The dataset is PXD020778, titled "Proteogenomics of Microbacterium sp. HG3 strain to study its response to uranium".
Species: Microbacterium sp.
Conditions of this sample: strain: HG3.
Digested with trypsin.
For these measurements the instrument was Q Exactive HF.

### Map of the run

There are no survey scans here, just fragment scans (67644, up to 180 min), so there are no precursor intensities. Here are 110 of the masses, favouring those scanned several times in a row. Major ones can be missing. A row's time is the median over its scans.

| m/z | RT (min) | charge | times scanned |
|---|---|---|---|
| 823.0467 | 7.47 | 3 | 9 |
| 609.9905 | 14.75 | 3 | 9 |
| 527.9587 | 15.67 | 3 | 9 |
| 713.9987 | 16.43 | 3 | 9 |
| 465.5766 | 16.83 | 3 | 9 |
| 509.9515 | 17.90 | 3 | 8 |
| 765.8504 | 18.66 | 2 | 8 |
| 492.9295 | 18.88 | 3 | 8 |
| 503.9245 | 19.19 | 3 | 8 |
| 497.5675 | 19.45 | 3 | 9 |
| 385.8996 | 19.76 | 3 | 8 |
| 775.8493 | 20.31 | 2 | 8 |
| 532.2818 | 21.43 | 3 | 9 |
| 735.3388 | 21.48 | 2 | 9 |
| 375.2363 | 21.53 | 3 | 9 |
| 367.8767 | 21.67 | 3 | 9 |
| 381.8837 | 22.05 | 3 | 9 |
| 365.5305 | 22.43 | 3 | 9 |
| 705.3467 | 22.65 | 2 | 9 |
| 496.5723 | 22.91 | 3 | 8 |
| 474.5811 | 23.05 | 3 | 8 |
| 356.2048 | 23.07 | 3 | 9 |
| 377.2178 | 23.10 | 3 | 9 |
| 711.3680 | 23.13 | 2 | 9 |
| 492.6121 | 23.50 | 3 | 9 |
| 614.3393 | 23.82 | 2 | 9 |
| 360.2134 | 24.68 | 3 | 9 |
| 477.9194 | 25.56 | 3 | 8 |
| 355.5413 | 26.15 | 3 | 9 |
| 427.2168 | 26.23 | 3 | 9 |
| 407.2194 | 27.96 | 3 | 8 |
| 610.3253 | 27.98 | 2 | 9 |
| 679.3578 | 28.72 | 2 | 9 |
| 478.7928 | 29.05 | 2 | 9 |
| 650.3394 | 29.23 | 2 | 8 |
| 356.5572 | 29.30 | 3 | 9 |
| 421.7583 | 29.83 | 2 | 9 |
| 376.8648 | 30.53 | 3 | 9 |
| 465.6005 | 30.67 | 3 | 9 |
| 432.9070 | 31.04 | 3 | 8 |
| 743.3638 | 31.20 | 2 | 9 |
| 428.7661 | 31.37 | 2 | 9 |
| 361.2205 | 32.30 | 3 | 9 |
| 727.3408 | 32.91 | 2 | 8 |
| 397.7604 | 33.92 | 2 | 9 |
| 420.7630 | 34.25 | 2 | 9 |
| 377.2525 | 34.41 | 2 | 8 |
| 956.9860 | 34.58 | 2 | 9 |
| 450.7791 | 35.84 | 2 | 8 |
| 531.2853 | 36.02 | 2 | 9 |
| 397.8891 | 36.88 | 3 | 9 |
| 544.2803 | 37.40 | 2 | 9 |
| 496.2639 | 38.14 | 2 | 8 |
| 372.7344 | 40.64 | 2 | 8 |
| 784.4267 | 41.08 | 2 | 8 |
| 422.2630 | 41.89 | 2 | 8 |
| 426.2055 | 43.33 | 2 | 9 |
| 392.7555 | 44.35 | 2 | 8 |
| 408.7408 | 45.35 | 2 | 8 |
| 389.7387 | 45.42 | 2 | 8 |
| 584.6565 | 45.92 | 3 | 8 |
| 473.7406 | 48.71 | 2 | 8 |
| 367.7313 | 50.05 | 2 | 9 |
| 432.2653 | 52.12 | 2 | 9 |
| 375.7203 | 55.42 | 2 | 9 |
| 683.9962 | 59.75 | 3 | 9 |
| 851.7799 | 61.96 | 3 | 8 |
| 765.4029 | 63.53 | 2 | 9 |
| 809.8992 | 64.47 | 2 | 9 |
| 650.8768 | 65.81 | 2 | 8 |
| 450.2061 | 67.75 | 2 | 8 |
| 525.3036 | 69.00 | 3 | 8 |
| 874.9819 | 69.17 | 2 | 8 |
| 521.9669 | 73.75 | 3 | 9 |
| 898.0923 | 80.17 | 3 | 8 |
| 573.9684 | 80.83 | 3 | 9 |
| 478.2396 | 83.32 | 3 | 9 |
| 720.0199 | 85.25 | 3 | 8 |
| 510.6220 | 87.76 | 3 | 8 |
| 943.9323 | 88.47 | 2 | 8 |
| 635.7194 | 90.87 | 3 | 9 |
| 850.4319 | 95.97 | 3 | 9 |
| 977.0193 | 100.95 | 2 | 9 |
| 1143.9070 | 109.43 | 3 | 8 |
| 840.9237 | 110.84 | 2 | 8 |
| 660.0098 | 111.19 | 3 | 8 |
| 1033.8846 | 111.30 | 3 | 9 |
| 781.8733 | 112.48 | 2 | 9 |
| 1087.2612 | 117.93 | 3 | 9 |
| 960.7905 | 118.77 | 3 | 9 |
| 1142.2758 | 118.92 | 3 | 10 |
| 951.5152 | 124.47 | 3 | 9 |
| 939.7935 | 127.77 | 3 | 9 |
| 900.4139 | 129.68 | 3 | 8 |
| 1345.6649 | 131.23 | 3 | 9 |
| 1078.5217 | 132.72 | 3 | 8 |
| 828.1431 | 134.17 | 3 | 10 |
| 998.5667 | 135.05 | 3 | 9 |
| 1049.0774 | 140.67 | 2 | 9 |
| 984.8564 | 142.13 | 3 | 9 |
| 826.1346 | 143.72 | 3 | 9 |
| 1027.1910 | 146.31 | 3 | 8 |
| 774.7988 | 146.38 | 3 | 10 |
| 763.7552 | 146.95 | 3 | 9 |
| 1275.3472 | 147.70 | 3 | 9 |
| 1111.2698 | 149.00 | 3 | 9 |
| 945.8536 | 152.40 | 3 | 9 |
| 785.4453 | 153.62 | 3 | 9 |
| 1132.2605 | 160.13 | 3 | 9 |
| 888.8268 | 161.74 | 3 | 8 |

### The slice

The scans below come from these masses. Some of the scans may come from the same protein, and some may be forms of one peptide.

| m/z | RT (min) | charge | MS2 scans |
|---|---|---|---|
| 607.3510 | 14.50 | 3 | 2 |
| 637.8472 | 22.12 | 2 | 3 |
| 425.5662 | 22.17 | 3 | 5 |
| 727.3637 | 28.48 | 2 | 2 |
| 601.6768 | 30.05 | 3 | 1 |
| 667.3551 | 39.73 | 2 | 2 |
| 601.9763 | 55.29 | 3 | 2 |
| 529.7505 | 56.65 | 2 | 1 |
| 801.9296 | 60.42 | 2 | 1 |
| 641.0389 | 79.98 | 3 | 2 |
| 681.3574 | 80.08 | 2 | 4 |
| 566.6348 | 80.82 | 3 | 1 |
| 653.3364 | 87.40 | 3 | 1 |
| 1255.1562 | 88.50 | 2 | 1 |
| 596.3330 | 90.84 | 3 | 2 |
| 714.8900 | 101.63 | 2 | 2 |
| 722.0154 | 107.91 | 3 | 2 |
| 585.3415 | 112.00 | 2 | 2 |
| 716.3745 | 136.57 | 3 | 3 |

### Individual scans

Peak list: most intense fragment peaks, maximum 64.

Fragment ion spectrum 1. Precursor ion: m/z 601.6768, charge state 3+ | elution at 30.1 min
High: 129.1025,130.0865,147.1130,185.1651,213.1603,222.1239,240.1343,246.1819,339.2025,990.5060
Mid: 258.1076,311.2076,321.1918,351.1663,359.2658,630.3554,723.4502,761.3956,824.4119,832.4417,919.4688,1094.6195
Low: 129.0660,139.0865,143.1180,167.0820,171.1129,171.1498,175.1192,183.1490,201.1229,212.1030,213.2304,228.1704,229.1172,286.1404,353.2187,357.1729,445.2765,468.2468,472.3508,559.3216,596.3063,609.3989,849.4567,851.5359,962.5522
Fragment annotation:
y1-H2O: 129.1025
b2: 240.1343
int(LV-CO): 185.1651
y1: 147.1130
int(LV): 213.1603
y1-NH3: 130.0865
y2: 246.1819
b3: 339.2025
b2-H2O: 222.1239
b3-H2O: 321.1918
y6: 723.4502
y3: 359.2658
y9: 1094.6195
a3: 311.2076
int(EGA): 258.1076
b8: 824.4119
int(VE): 229.1172
int(VEG): 286.1404
b4: 468.2468
int(VE-CO): 201.1229
int(GA): 129.0660
b6: 596.3063
y2-H2O: 228.1704
y7: 851.5359
y4: 472.3508
y5: 609.3989
Peptide matches:
#1 (-17.03)-QKVEGALDQKNHLLVK	0.99
Protein: Adenylosuccinate synthase (NMQ05_00465, A0ACD4B5X1, Microbacterium maritypicum)

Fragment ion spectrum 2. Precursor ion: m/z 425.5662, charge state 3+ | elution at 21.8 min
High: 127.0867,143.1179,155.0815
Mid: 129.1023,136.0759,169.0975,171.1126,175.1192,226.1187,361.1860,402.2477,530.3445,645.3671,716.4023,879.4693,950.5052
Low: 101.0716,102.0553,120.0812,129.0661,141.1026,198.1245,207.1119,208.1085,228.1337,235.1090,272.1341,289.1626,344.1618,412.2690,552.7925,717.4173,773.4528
Fragment annotation:
a2: 143.1179
int(GP): 155.0815
int(GP-CO): 127.0867
int(GPA): 226.1187
y6: 716.4023
b2: 171.1126
y7: 879.4693
y4: 530.3445
y5: 645.3671
y8: 950.5052
imm. Y: 136.0759
y1: 175.1192
y3: 402.2477
int(PA): 169.0975
int(AY-CO): 207.1119
y2: 289.1626
int(PA-CO): 141.1026
y10++: 552.7925
int(AY): 235.1090
b3: 228.1337
y2-NH3: 272.1341
Peptide matches:
#1 GIGPAYADKINR	0.99
Protein: Adenylosuccinate synthase (NMQ05_00465, A0ACD4B5X1, Microbacterium maritypicum)

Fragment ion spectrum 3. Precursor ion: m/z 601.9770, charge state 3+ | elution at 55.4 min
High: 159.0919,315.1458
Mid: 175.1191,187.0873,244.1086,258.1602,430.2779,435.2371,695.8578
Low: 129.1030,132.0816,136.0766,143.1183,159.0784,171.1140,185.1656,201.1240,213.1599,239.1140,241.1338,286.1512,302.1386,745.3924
Fragment annotation:
imm. W: 159.0919
b3: 315.1458
y1: 175.1191
y3: 435.2371
int(GW): 244.1086
y12++: 695.8578
int(AV): 171.1140
int(VT): 201.1240
imm. Y: 136.0766
y13++: 745.3924
int(AV-CO): 143.1183
int(RE): 286.1512
Peptide matches:
#1 AGWVTEAVNGVREPYR	0.90

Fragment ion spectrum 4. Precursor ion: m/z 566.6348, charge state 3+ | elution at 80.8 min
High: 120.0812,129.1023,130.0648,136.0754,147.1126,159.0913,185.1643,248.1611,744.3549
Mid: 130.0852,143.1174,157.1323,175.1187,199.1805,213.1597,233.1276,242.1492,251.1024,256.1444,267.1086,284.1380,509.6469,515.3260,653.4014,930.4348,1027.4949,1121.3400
Fragment annotation:
y1-H2O: 129.1023
y6: 744.3549
imm. F: 120.0812
imm. W: 159.0913
y2: 248.1611
y1: 147.1126
y7: 930.4348
y8: 1027.4949
b6-H2O: 653.4014
int(PW): 284.1380
int(LQ): 242.1492
y1-NH3: 130.0852
int(PW-CO): 256.1444
Peptide matches:
#1 IKLQTSPWSDFFTK	0.90
Protein: Sugar ABC transporter substrate-binding protein (PWF71_09375, A0AAJ5V9Q9, Microbacterium maritypicum)

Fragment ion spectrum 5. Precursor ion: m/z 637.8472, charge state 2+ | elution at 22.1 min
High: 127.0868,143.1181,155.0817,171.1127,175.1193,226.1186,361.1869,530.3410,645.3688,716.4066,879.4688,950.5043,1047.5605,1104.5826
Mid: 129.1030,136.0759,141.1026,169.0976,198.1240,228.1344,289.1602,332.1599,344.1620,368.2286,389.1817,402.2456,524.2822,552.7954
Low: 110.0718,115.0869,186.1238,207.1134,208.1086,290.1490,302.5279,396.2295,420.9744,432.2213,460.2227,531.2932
The same neutral mass as scan 2, in a different charge state and at about the same time. Recurring here: scan 2's y2, y3, y4, y5, y6, y7, y8 and y10++.
Fragment annotation:
a2: 143.1181
y6: 716.4066
y7: 879.4688
y4: 530.3410
y10: 1104.5826
int(GP): 155.0817
int(GPA): 226.1186
y8: 950.5043
int(GP-CO): 127.0868
y5: 645.3688
b2: 171.1127
y9: 1047.5605
y1: 175.1193
int(PA): 169.0976
y10++: 552.7954
y3: 402.2456
b3: 228.1344
int(PA-CO): 141.1026
y2: 289.1602
imm. Y: 136.0759
a5: 368.2286
y9++: 524.2822
int(PAY): 332.1599
int(GPAY): 389.1817
b5: 396.2295
Peptide matches:
#1 GIGPAYADKINR	0.99
Protein: Adenylosuccinate synthase (NMQ05_00465, A0ACD4B5X1, Microbacterium maritypicum)

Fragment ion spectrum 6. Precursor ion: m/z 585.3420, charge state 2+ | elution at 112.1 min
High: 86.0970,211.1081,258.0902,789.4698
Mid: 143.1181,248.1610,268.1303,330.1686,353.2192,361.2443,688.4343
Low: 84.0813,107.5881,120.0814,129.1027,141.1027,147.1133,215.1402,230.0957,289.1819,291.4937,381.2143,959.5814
Fragment annotation:
imm. L/I: 86.0970
y7: 789.4698
b2: 211.1081
b3: 268.1303
int(ITD): 330.1686
y3: 361.2443
a4: 353.2192
y2: 248.1610
y1: 147.1133
int(IT): 215.1402
b4: 381.2143
y9: 959.5814
y1-H2O: 129.1027
imm. K-NH3: 84.0813
Peptide matches:
#1 IN(-17.03)GITDLVLTK	0.75
Protein: Adenylosuccinate synthase (NMQ05_00465, A0ACD4B5X1, Microbacterium maritypicum), if the peptide is right

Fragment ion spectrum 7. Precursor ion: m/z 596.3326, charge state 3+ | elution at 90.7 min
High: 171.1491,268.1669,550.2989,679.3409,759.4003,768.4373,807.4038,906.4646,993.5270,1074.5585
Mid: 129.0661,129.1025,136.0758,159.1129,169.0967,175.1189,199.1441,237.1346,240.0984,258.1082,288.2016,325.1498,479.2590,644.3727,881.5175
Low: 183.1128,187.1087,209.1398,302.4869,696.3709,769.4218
Fragment annotation:
y7: 906.4646
b7: 768.4373
y6: 759.4003
a2: 129.1025
b8: 881.5175
y1: 175.1189
y5: 644.3727
y2: 288.2016
Peptide matches:
#1 VGIRVQDLFDENILR	0.45
#2 VGIRVQDIFDENILR	0.45
I/L variants: identical fragment masses.
Protein: Adenylosuccinate synthase (NMQ05_00465, A0ACD4B5X1, Microbacterium maritypicum)

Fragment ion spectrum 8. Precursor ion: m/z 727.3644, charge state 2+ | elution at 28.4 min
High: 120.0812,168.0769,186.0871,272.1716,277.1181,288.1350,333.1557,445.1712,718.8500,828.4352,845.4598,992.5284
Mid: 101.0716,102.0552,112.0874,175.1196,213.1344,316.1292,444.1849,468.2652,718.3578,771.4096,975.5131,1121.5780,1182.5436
Fragment annotation:
imm. F: 120.0812
y2: 272.1716
b2: 186.0871
y8-NH3: 828.4352
y8: 845.4598
y9: 992.5284
precursor-NH3++: 718.8500
b3: 333.1557
int(FE): 277.1181
b4-NH3: 445.1712
b2-H2O: 168.0769
precursor-H2O++: 718.3578
y10: 1121.5780
y1: 175.1196
imm. R-NH3: 112.0874
b3-NH3: 316.1292
imm. E: 102.0552
b4-H2O: 444.1849
y7-NH3: 771.4096
b11: 1182.5436
y4-NH3: 468.2652
a1: 101.0716
Peptide matches:
#1 QGFEFGTTTGRPR	0.99
Protein: Adenylosuccinate synthase (NMQ05_00465, A0ACD4B5X1, Microbacterium maritypicum)

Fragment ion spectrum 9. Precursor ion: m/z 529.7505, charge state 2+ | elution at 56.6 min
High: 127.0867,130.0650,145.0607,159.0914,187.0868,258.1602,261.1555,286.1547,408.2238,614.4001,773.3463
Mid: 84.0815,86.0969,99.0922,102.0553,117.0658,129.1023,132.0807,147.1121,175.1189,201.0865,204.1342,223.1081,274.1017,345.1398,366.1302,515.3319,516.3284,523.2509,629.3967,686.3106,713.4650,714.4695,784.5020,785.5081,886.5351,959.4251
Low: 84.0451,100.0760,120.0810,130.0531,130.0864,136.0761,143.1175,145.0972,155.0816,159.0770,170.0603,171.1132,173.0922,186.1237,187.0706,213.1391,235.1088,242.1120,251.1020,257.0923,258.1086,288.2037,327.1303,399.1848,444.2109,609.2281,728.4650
Fragment annotation:
y7: 773.3463
a2: 258.1602
y4: 408.2238
y3: 261.1555
imm. W: 159.0914
b2: 286.1547
y5: 523.2509
y1-H2O: 129.1023
int(SYD): 366.1302
y6: 686.3106
y8: 959.4251
y2: 204.1342
y1: 147.1121
imm. K-NH3: 84.0815
imm. F: 120.0810
imm. Y: 136.0761
y2-H2O: 186.1237
y1-NH3: 130.0864
Peptide matches:
#1 VWSYDFGGK	0.99
Protein: Response regulator transcription factor (F6W70_14955, A0AAD3X1P4, Microbacterium maritypicum)
Another precursor seems to contribute: SGEAVVNLLR [z=2] - b2 145.0607, y1 175.1189, b3 274.1017, y2 288.2037, b4 345.1398, b5 444.2109, y4 515.3319, y5 614.4001, y6 713.4650, y7 784.5020

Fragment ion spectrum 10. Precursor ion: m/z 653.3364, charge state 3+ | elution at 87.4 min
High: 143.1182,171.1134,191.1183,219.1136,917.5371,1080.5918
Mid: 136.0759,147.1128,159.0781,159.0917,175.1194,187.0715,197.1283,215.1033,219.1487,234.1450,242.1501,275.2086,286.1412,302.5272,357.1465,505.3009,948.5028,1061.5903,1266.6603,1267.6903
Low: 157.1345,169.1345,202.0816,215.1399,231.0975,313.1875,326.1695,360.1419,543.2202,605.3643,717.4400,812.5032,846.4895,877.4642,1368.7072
Fragment annotation:
a2: 191.1183
b2: 219.1136
y9: 1080.5918
y8: 917.5371
imm. W: 159.0917
imm. Y: 136.0759
int(VD): 215.1033
y10: 1266.6603
y1: 147.1128
int(DA): 187.0715
y4: 505.3009
int(AS): 159.0781
y2: 275.2086
int(VDA): 286.1412
y6: 717.4400
int(TE): 231.0975
y7: 846.4895
Peptide matches:
#1 AFVDASTWYAELVTEKK	0.99
Protein: Sugar ABC transporter substrate-binding protein (PWF71_09375, A0AAJ5V9Q9, Microbacterium maritypicum)
Another precursor seems to contribute: AVAAITEELLASAKEIDSK [z=3] - b2 171.1134, y2 234.1450, b3 242.1501, b4 313.1875, y8 877.4642, y9 948.5028, y10 1061.5903

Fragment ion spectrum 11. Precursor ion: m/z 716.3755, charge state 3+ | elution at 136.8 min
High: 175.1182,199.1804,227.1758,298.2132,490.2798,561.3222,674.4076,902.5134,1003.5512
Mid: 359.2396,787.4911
Fragment annotation:
y5: 561.3222
a2: 199.1804
b2: 227.1758
y6: 674.4076
y9: 1003.5512
y8: 902.5134
y4: 490.2798
y1: 175.1182
b3: 298.2132
y7: 787.4911
y3: 359.2396
Peptide matches:
#1 ILAVDDEQM(+15.99)LTDLLAMALR	0.99
Protein: Response regulator transcription factor (F6W70_14955, A0AAD3X1P4, Microbacterium maritypicum)

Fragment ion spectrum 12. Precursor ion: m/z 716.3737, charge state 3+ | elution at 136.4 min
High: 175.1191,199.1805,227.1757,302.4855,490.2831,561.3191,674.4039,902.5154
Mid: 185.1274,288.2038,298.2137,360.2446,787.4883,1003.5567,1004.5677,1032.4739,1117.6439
The same precursor as scan 11 and at about the same time. Shared peaks include scan 11's b3, y1, y4, y5, y6, y7, y8 and y9.
Fragment annotation:
a2: 199.1805
y5: 561.3191
b2: 227.1757
y8: 902.5154
y1: 175.1191
y4: 490.2831
y6: 674.4039
y9 isotope: 1004.5677
b3: 298.2137
y9: 1003.5567
y7: 787.4883
y2: 288.2038
int(LA): 185.1274
Peptide matches:
#1 ILAVDDEQM(+15.99)LTDLLAMALR	0.99
Protein: Response regulator transcription factor (F6W70_14955, A0AAD3X1P4, Microbacterium maritypicum)

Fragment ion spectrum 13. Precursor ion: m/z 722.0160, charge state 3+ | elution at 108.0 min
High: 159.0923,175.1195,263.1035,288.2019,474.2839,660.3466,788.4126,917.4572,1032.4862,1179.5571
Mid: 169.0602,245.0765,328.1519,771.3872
Fragment annotation:
y5: 660.3466
y1: 175.1195
y8: 1032.4862
y3: 474.2839
imm. W: 159.0923
y2: 288.2019
y7: 917.4572
int(FD): 263.1035
y6: 788.4126
y9: 1179.5571
y6-NH3: 771.3872
int(PTE): 328.1519
int(DE): 245.0765
Peptide matches:
#1 VGSGPFPTELFDEQGEWLR	0.90
Protein: Adenylosuccinate synthase (NMQ05_00465, A0ACD4B5X1, Microbacterium maritypicum)

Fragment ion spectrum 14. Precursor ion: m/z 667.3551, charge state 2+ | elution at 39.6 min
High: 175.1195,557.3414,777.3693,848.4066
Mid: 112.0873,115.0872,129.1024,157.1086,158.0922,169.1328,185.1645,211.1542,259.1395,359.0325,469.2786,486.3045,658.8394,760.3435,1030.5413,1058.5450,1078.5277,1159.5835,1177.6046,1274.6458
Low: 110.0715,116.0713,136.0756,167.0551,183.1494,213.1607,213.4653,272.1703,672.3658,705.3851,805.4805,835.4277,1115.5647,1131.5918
Fragment annotation:
y5: 557.3414
b6: 777.3693
y1: 175.1195
b7: 848.4066
y2-NH3: 259.1395
y10: 1177.6046
b6-NH3: 760.3435
b9: 1058.5450
y1-H2O: 157.1086
imm. R-NH3: 112.0873
y1-NH3: 158.0922
precursor-NH3++: 658.8394
y9: 1078.5277
y4-NH3: 469.2786
b10: 1159.5835
y4: 486.3045
y7: 835.4277
a10: 1131.5918
imm. Y: 136.0756
y6: 672.3658
Peptide matches:
#1 RVGWYDAPITR	0.99
Protein: Adenylosuccinate synthase (NMQ05_00465, A0ACD4B5X1, Microbacterium maritypicum)

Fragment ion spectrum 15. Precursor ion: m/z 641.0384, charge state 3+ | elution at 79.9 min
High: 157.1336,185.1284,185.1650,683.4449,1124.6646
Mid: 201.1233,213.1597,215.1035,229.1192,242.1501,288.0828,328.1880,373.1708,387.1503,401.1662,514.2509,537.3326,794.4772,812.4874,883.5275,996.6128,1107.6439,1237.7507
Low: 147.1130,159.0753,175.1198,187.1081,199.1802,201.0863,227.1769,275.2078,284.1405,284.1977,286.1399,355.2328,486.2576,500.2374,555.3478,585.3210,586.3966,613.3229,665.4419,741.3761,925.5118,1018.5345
Fragment annotation:
a2: 157.1336
y6: 683.4449
b2: 185.1284
int(IV-CO): 185.1650
y10: 1124.6646
y8: 883.5275
int(DGD): 288.0828
int(DGDL): 401.1662
y9: 996.6128
y7: 812.4874
int(VD): 215.1035
int(IVD): 328.1880
y10-NH3: 1107.6439
y11: 1237.7507
y7-H2O: 794.4772
int(IV): 213.1597
int(DL-CO): 201.1233
int(IQ): 242.1501
int(DL): 229.1192
int(VDGD): 387.1503
int(GDL): 286.1399
y5: 586.3966
int(VD-CO): 187.1081
y1: 147.1130
y2: 275.2078
b3: 284.1977
int(AE): 201.0863
int(LI-CO): 199.1802
int(LIQ): 355.2328
y6-H2O: 665.4419
int(LI): 227.1769
Peptide matches:
#1 AIVDGDLIQLAEPPTLKK	0.99

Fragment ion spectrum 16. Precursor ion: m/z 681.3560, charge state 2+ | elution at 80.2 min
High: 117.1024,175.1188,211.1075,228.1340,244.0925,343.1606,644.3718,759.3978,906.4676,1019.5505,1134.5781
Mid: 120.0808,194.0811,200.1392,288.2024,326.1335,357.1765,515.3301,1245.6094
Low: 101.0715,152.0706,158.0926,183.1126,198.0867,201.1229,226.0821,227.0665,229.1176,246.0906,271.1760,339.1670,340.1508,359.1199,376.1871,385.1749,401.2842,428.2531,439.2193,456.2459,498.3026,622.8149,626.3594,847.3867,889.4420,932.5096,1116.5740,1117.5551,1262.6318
Fragment annotation:
y9: 1134.5781
y7: 906.4676
b3: 343.1606
b2: 228.1340
y6: 759.3978
y8: 1019.5505
y5: 644.3718
b2-NH3: 211.1075
int(QD): 244.0925
y1: 175.1188
imm. F: 120.0808
y4: 515.3301
y10-NH3: 1245.6094
y2: 288.2024
int(QDL): 357.1765
b3-NH3: 326.1335
a2: 200.1392
a4: 428.2531
int(DL): 229.1176
y9-NH3: 1117.5551
y3: 401.2842
imm. Q: 101.0715
int(DL-CO): 201.1229
b4: 456.2459
y10: 1262.6318
y5-H2O: 626.3594
int(DLF): 376.1871
y9-H2O: 1116.5740
y2-NH3: 271.1760
b7: 847.3867
y10-H2O++: 622.8149
y7-NH3: 889.4420
int(DEN): 359.1199
y4-NH3: 498.3026
y1-NH3: 158.0926
b4-NH3: 439.2193
Peptide matches:
#1 VQDLFDENILR	0.50
#2 VQDIFDENILR	0.50
I/L variants: identical fragment masses.
Protein: Adenylosuccinate synthase (NMQ05_00465, A0ACD4B5X1, Microbacterium maritypicum)

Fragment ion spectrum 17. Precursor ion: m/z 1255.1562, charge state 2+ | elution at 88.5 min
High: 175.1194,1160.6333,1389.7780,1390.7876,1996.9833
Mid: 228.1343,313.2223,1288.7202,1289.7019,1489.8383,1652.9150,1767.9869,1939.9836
Fragment annotation:
y10: 1160.6333
y12 isotope: 1390.7876
y12: 1389.7780
y1: 175.1194
b3: 228.1343
y11: 1288.7202
Peptide matches:
#1 VAGLTAGGDDYVTKPFSLEEVIAR picked at isotope +1	0.60
Protein: Response regulator transcription factor (F6W70_14955, A0AAD3X1P4, Microbacterium maritypicum), if the peptide is right

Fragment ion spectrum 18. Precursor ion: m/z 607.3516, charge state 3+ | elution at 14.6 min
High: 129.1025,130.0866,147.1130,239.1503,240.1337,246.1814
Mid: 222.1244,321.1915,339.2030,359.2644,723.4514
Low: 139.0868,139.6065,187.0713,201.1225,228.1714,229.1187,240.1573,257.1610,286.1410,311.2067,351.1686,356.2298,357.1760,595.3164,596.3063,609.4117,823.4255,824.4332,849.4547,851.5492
Against scan 1, the neutral mass is about 17.02 Da heavier. Recurring here: scan 1's y1, y2, y3, y5, y6 and y7. Shifted by that mass: that scan's b2 to 257.1610, b3 to 356.2298.
Fragment annotation:
y1-H2O: 129.1025
y1: 147.1130
b2-H2O: 239.1503
b2-NH3: 240.1337
y1-NH3: 130.0866
y2: 246.1814
b3-NH3: 339.2030
y6: 723.4514
y3: 359.2644
b2: 257.1610
b3: 356.2298
int(VE): 229.1187
y7: 851.5492
b6-H2O: 595.3164
b6-NH3: 596.3063
b8-H2O isotope: 824.4332
b8-H2O: 823.4255
y5: 609.4117
int(LDQ): 357.1760
int(VEG): 286.1410
int(VE-CO): 201.1225
y2-H2O: 228.1714
int(EG): 187.0713
Peptide matches:
#1 QKVEGALDQKNHLLVK	0.99
Protein: Adenylosuccinate synthase (NMQ05_00465, A0ACD4B5X1, Microbacterium maritypicum)

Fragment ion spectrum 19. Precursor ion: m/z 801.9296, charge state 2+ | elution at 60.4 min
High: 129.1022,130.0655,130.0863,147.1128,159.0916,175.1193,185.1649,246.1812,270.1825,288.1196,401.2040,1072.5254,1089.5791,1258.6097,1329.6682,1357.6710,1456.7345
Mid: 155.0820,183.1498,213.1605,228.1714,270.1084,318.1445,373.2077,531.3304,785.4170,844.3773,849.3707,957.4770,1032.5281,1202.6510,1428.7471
Fragment annotation:
y1: 147.1128
y2: 246.1812
b12: 1357.6710
b10: 1072.5254
y1-H2O: 129.1022
b11: 1258.6097
y1-NH3: 130.0863
b3: 288.1196
imm. W: 159.0916
b13: 1456.7345
y9: 1089.5791
b4: 401.2040
y4: 531.3304
b3-H2O: 270.1084
b2-H2O: 155.0820
a13: 1428.7471
y2-H2O: 228.1714
a4: 373.2077
y10: 1202.6510
Peptide matches:
#1 ATDLLGERTDWVVK	0.99
Protein: Adenylosuccinate synthase (NMQ05_00465, A0ACD4B5X1, Microbacterium maritypicum)

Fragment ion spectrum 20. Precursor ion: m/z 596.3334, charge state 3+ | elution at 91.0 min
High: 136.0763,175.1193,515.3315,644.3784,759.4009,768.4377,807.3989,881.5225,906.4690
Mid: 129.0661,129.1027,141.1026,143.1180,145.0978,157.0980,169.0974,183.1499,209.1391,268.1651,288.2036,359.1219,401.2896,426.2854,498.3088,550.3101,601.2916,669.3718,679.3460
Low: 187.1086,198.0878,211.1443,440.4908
Fragment annotation:
b7: 768.4377
y6: 759.4009
y7: 906.4690
y1: 175.1193
y5: 644.3784
b8: 881.5225
y4: 515.3315
y2: 288.2036
a2: 129.1027
int(DEN): 359.1219
y3: 401.2896
b2: 157.0980
b4: 426.2854
y4-NH3: 498.3088
Peptide matches:
#1 VGIRVQDLFDENILR	0.50
#2 VGIRVQDIFDENILR	0.50
I/L variants: identical fragment masses.
Protein: Adenylosuccinate synthase (NMQ05_00465, A0ACD4B5X1, Microbacterium maritypicum)

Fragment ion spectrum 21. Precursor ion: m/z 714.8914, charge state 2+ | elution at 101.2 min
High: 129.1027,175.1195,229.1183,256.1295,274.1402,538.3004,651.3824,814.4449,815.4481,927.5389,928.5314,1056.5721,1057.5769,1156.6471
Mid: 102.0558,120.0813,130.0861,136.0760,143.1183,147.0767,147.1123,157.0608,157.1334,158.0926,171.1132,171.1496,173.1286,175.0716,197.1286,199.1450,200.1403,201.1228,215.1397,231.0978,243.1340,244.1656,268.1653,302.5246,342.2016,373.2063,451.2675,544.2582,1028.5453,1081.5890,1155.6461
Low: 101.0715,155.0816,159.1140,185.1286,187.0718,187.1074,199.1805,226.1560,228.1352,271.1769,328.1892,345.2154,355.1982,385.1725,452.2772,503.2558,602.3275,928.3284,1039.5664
Fragment annotation:
b3-H2O: 256.1295
b3: 274.1402
y1: 175.1195
y6: 814.4449
y8: 1056.5721
y4: 538.3004
y5: 651.3824
y7: 927.5389
b2: 175.0716
imm. Y: 136.0760
y9: 1155.6461
y3: 451.2675
b2-H2O: 157.0608
int(VEL): 342.2016
a2: 147.0767
y1-NH3: 158.0926
imm. E: 102.0558
b4: 373.2063
a4: 345.2154
y2-NH3: 271.1769
int(VVE): 328.1892
b4-H2O: 355.1982
Peptide matches:
#1 SSVVELYISYLR	0.99
Protein: Response regulator transcription factor (F6W70_14955, A0AAD3X1P4, Microbacterium maritypicum)

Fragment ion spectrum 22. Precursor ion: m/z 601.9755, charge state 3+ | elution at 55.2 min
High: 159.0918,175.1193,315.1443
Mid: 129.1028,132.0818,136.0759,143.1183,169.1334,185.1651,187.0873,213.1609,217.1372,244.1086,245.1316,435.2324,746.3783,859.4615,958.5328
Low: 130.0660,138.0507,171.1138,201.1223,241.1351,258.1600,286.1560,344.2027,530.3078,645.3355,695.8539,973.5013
The same precursor as scan 3 and at about the same time. Recurring here: that scan's b3, y1, y3 and y12++.
Fragment annotation:
imm. W: 159.0918
y1: 175.1193
b3: 315.1443
y3: 435.2324
int(AV-CO): 143.1183
int(GW): 244.1086
imm. Y: 136.0759
y8-NH3: 973.5013
int(AV): 171.1138
y11++: 645.3355
int(WV-CO): 258.1600
int(VT): 201.1223
y12++: 695.8539
int(WV): 286.1560
Peptide matches:
#1 AGWVTEAVNGVREPYR	0.90

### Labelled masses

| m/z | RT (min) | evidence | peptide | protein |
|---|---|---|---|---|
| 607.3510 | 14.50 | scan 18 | QKVEGALDQKNHLLVK | Adenylosuccinate synthase (A0ACD4B5X1) |
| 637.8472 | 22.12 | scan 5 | GIGPAYADKINR | Adenylosuccinate synthase (A0ACD4B5X1) |
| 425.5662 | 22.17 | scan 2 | GIGPAYADKINR | Adenylosuccinate synthase (A0ACD4B5X1) |
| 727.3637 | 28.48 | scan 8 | QGFEFGTTTGRPR | Adenylosuccinate synthase (A0ACD4B5X1) |
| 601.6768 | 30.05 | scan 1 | (-17.03)-QKVEGALDQKNHLLVK | Adenylosuccinate synthase (A0ACD4B5X1) |
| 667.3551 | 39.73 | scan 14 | RVGWYDAPITR | Adenylosuccinate synthase (A0ACD4B5X1) |
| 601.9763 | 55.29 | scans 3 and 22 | AGWVTEAVNGVREPYR | - |
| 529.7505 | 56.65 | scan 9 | VWSYDFGGK | Response regulator transcription factor (A0AAD3X1P4) |
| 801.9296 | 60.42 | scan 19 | ATDLLGERTDWVVK | Adenylosuccinate synthase (A0ACD4B5X1) |
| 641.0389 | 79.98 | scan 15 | AIVDGDLIQLAEPPTLKK | - |
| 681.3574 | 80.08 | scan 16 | VQDLFDENILR (I or L uncertain) | Adenylosuccinate synthase (A0ACD4B5X1) |
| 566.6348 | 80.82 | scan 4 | IKLQTSPWSDFFTK | Sugar ABC transporter substrate-binding protein (A0AAJ5V9Q9) |
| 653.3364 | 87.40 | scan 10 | AFVDASTWYAELVTEKK | Sugar ABC transporter substrate-binding protein (A0AAJ5V9Q9) |
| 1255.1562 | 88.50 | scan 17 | VAGLTAGGDDYVTKPFSLEEVIAR picked at isotope +1 (uncertain) | Response regulator transcription factor (A0AAD3X1P4), if the peptide is right |
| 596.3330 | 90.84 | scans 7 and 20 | VGIRVQDLFDENILR (I or L uncertain) | Adenylosuccinate synthase (A0ACD4B5X1) |
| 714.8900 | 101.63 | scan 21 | SSVVELYISYLR | Response regulator transcription factor (A0AAD3X1P4) |
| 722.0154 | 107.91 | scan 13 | VGSGPFPTELFDEQGEWLR | Adenylosuccinate synthase (A0ACD4B5X1) |
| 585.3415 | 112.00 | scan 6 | IN(-17.03)GITDLVLTK (uncertain) | Adenylosuccinate synthase (A0ACD4B5X1), if the peptide is right |
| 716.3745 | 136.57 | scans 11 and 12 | ILAVDDEQM(+15.99)LTDLLAMALR | Response regulator transcription factor (A0AAD3X1P4) |

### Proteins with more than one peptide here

- Scans 1, 2, 5, 7, 8, 13, 14, 16, 18, 19 and 20: 8 peptides of Adenylosuccinate synthase (NMQ05_00465, A0ACD4B5X1, Microbacterium maritypicum). These scans cover residues 19-32, 131-173, 272-290 and 292-315 of its 428 residues. Scan 6 may belong here too.
- Scans 4 and 10: 2 peptides of Sugar ABC transporter substrate-binding protein (PWF71_09375, A0AAJ5V9Q9, Microbacterium maritypicum). These scans cover residues 68-81 and 226-242 of its 419 residues.
- Scans 9, 11, 12 and 21: 3 peptides of Response regulator transcription factor (F6W70_14955, A0AAD3X1P4, Microbacterium maritypicum). These scans cover residues 18-36 and 197-217 of its 242 residues. Scan 17 may belong here too.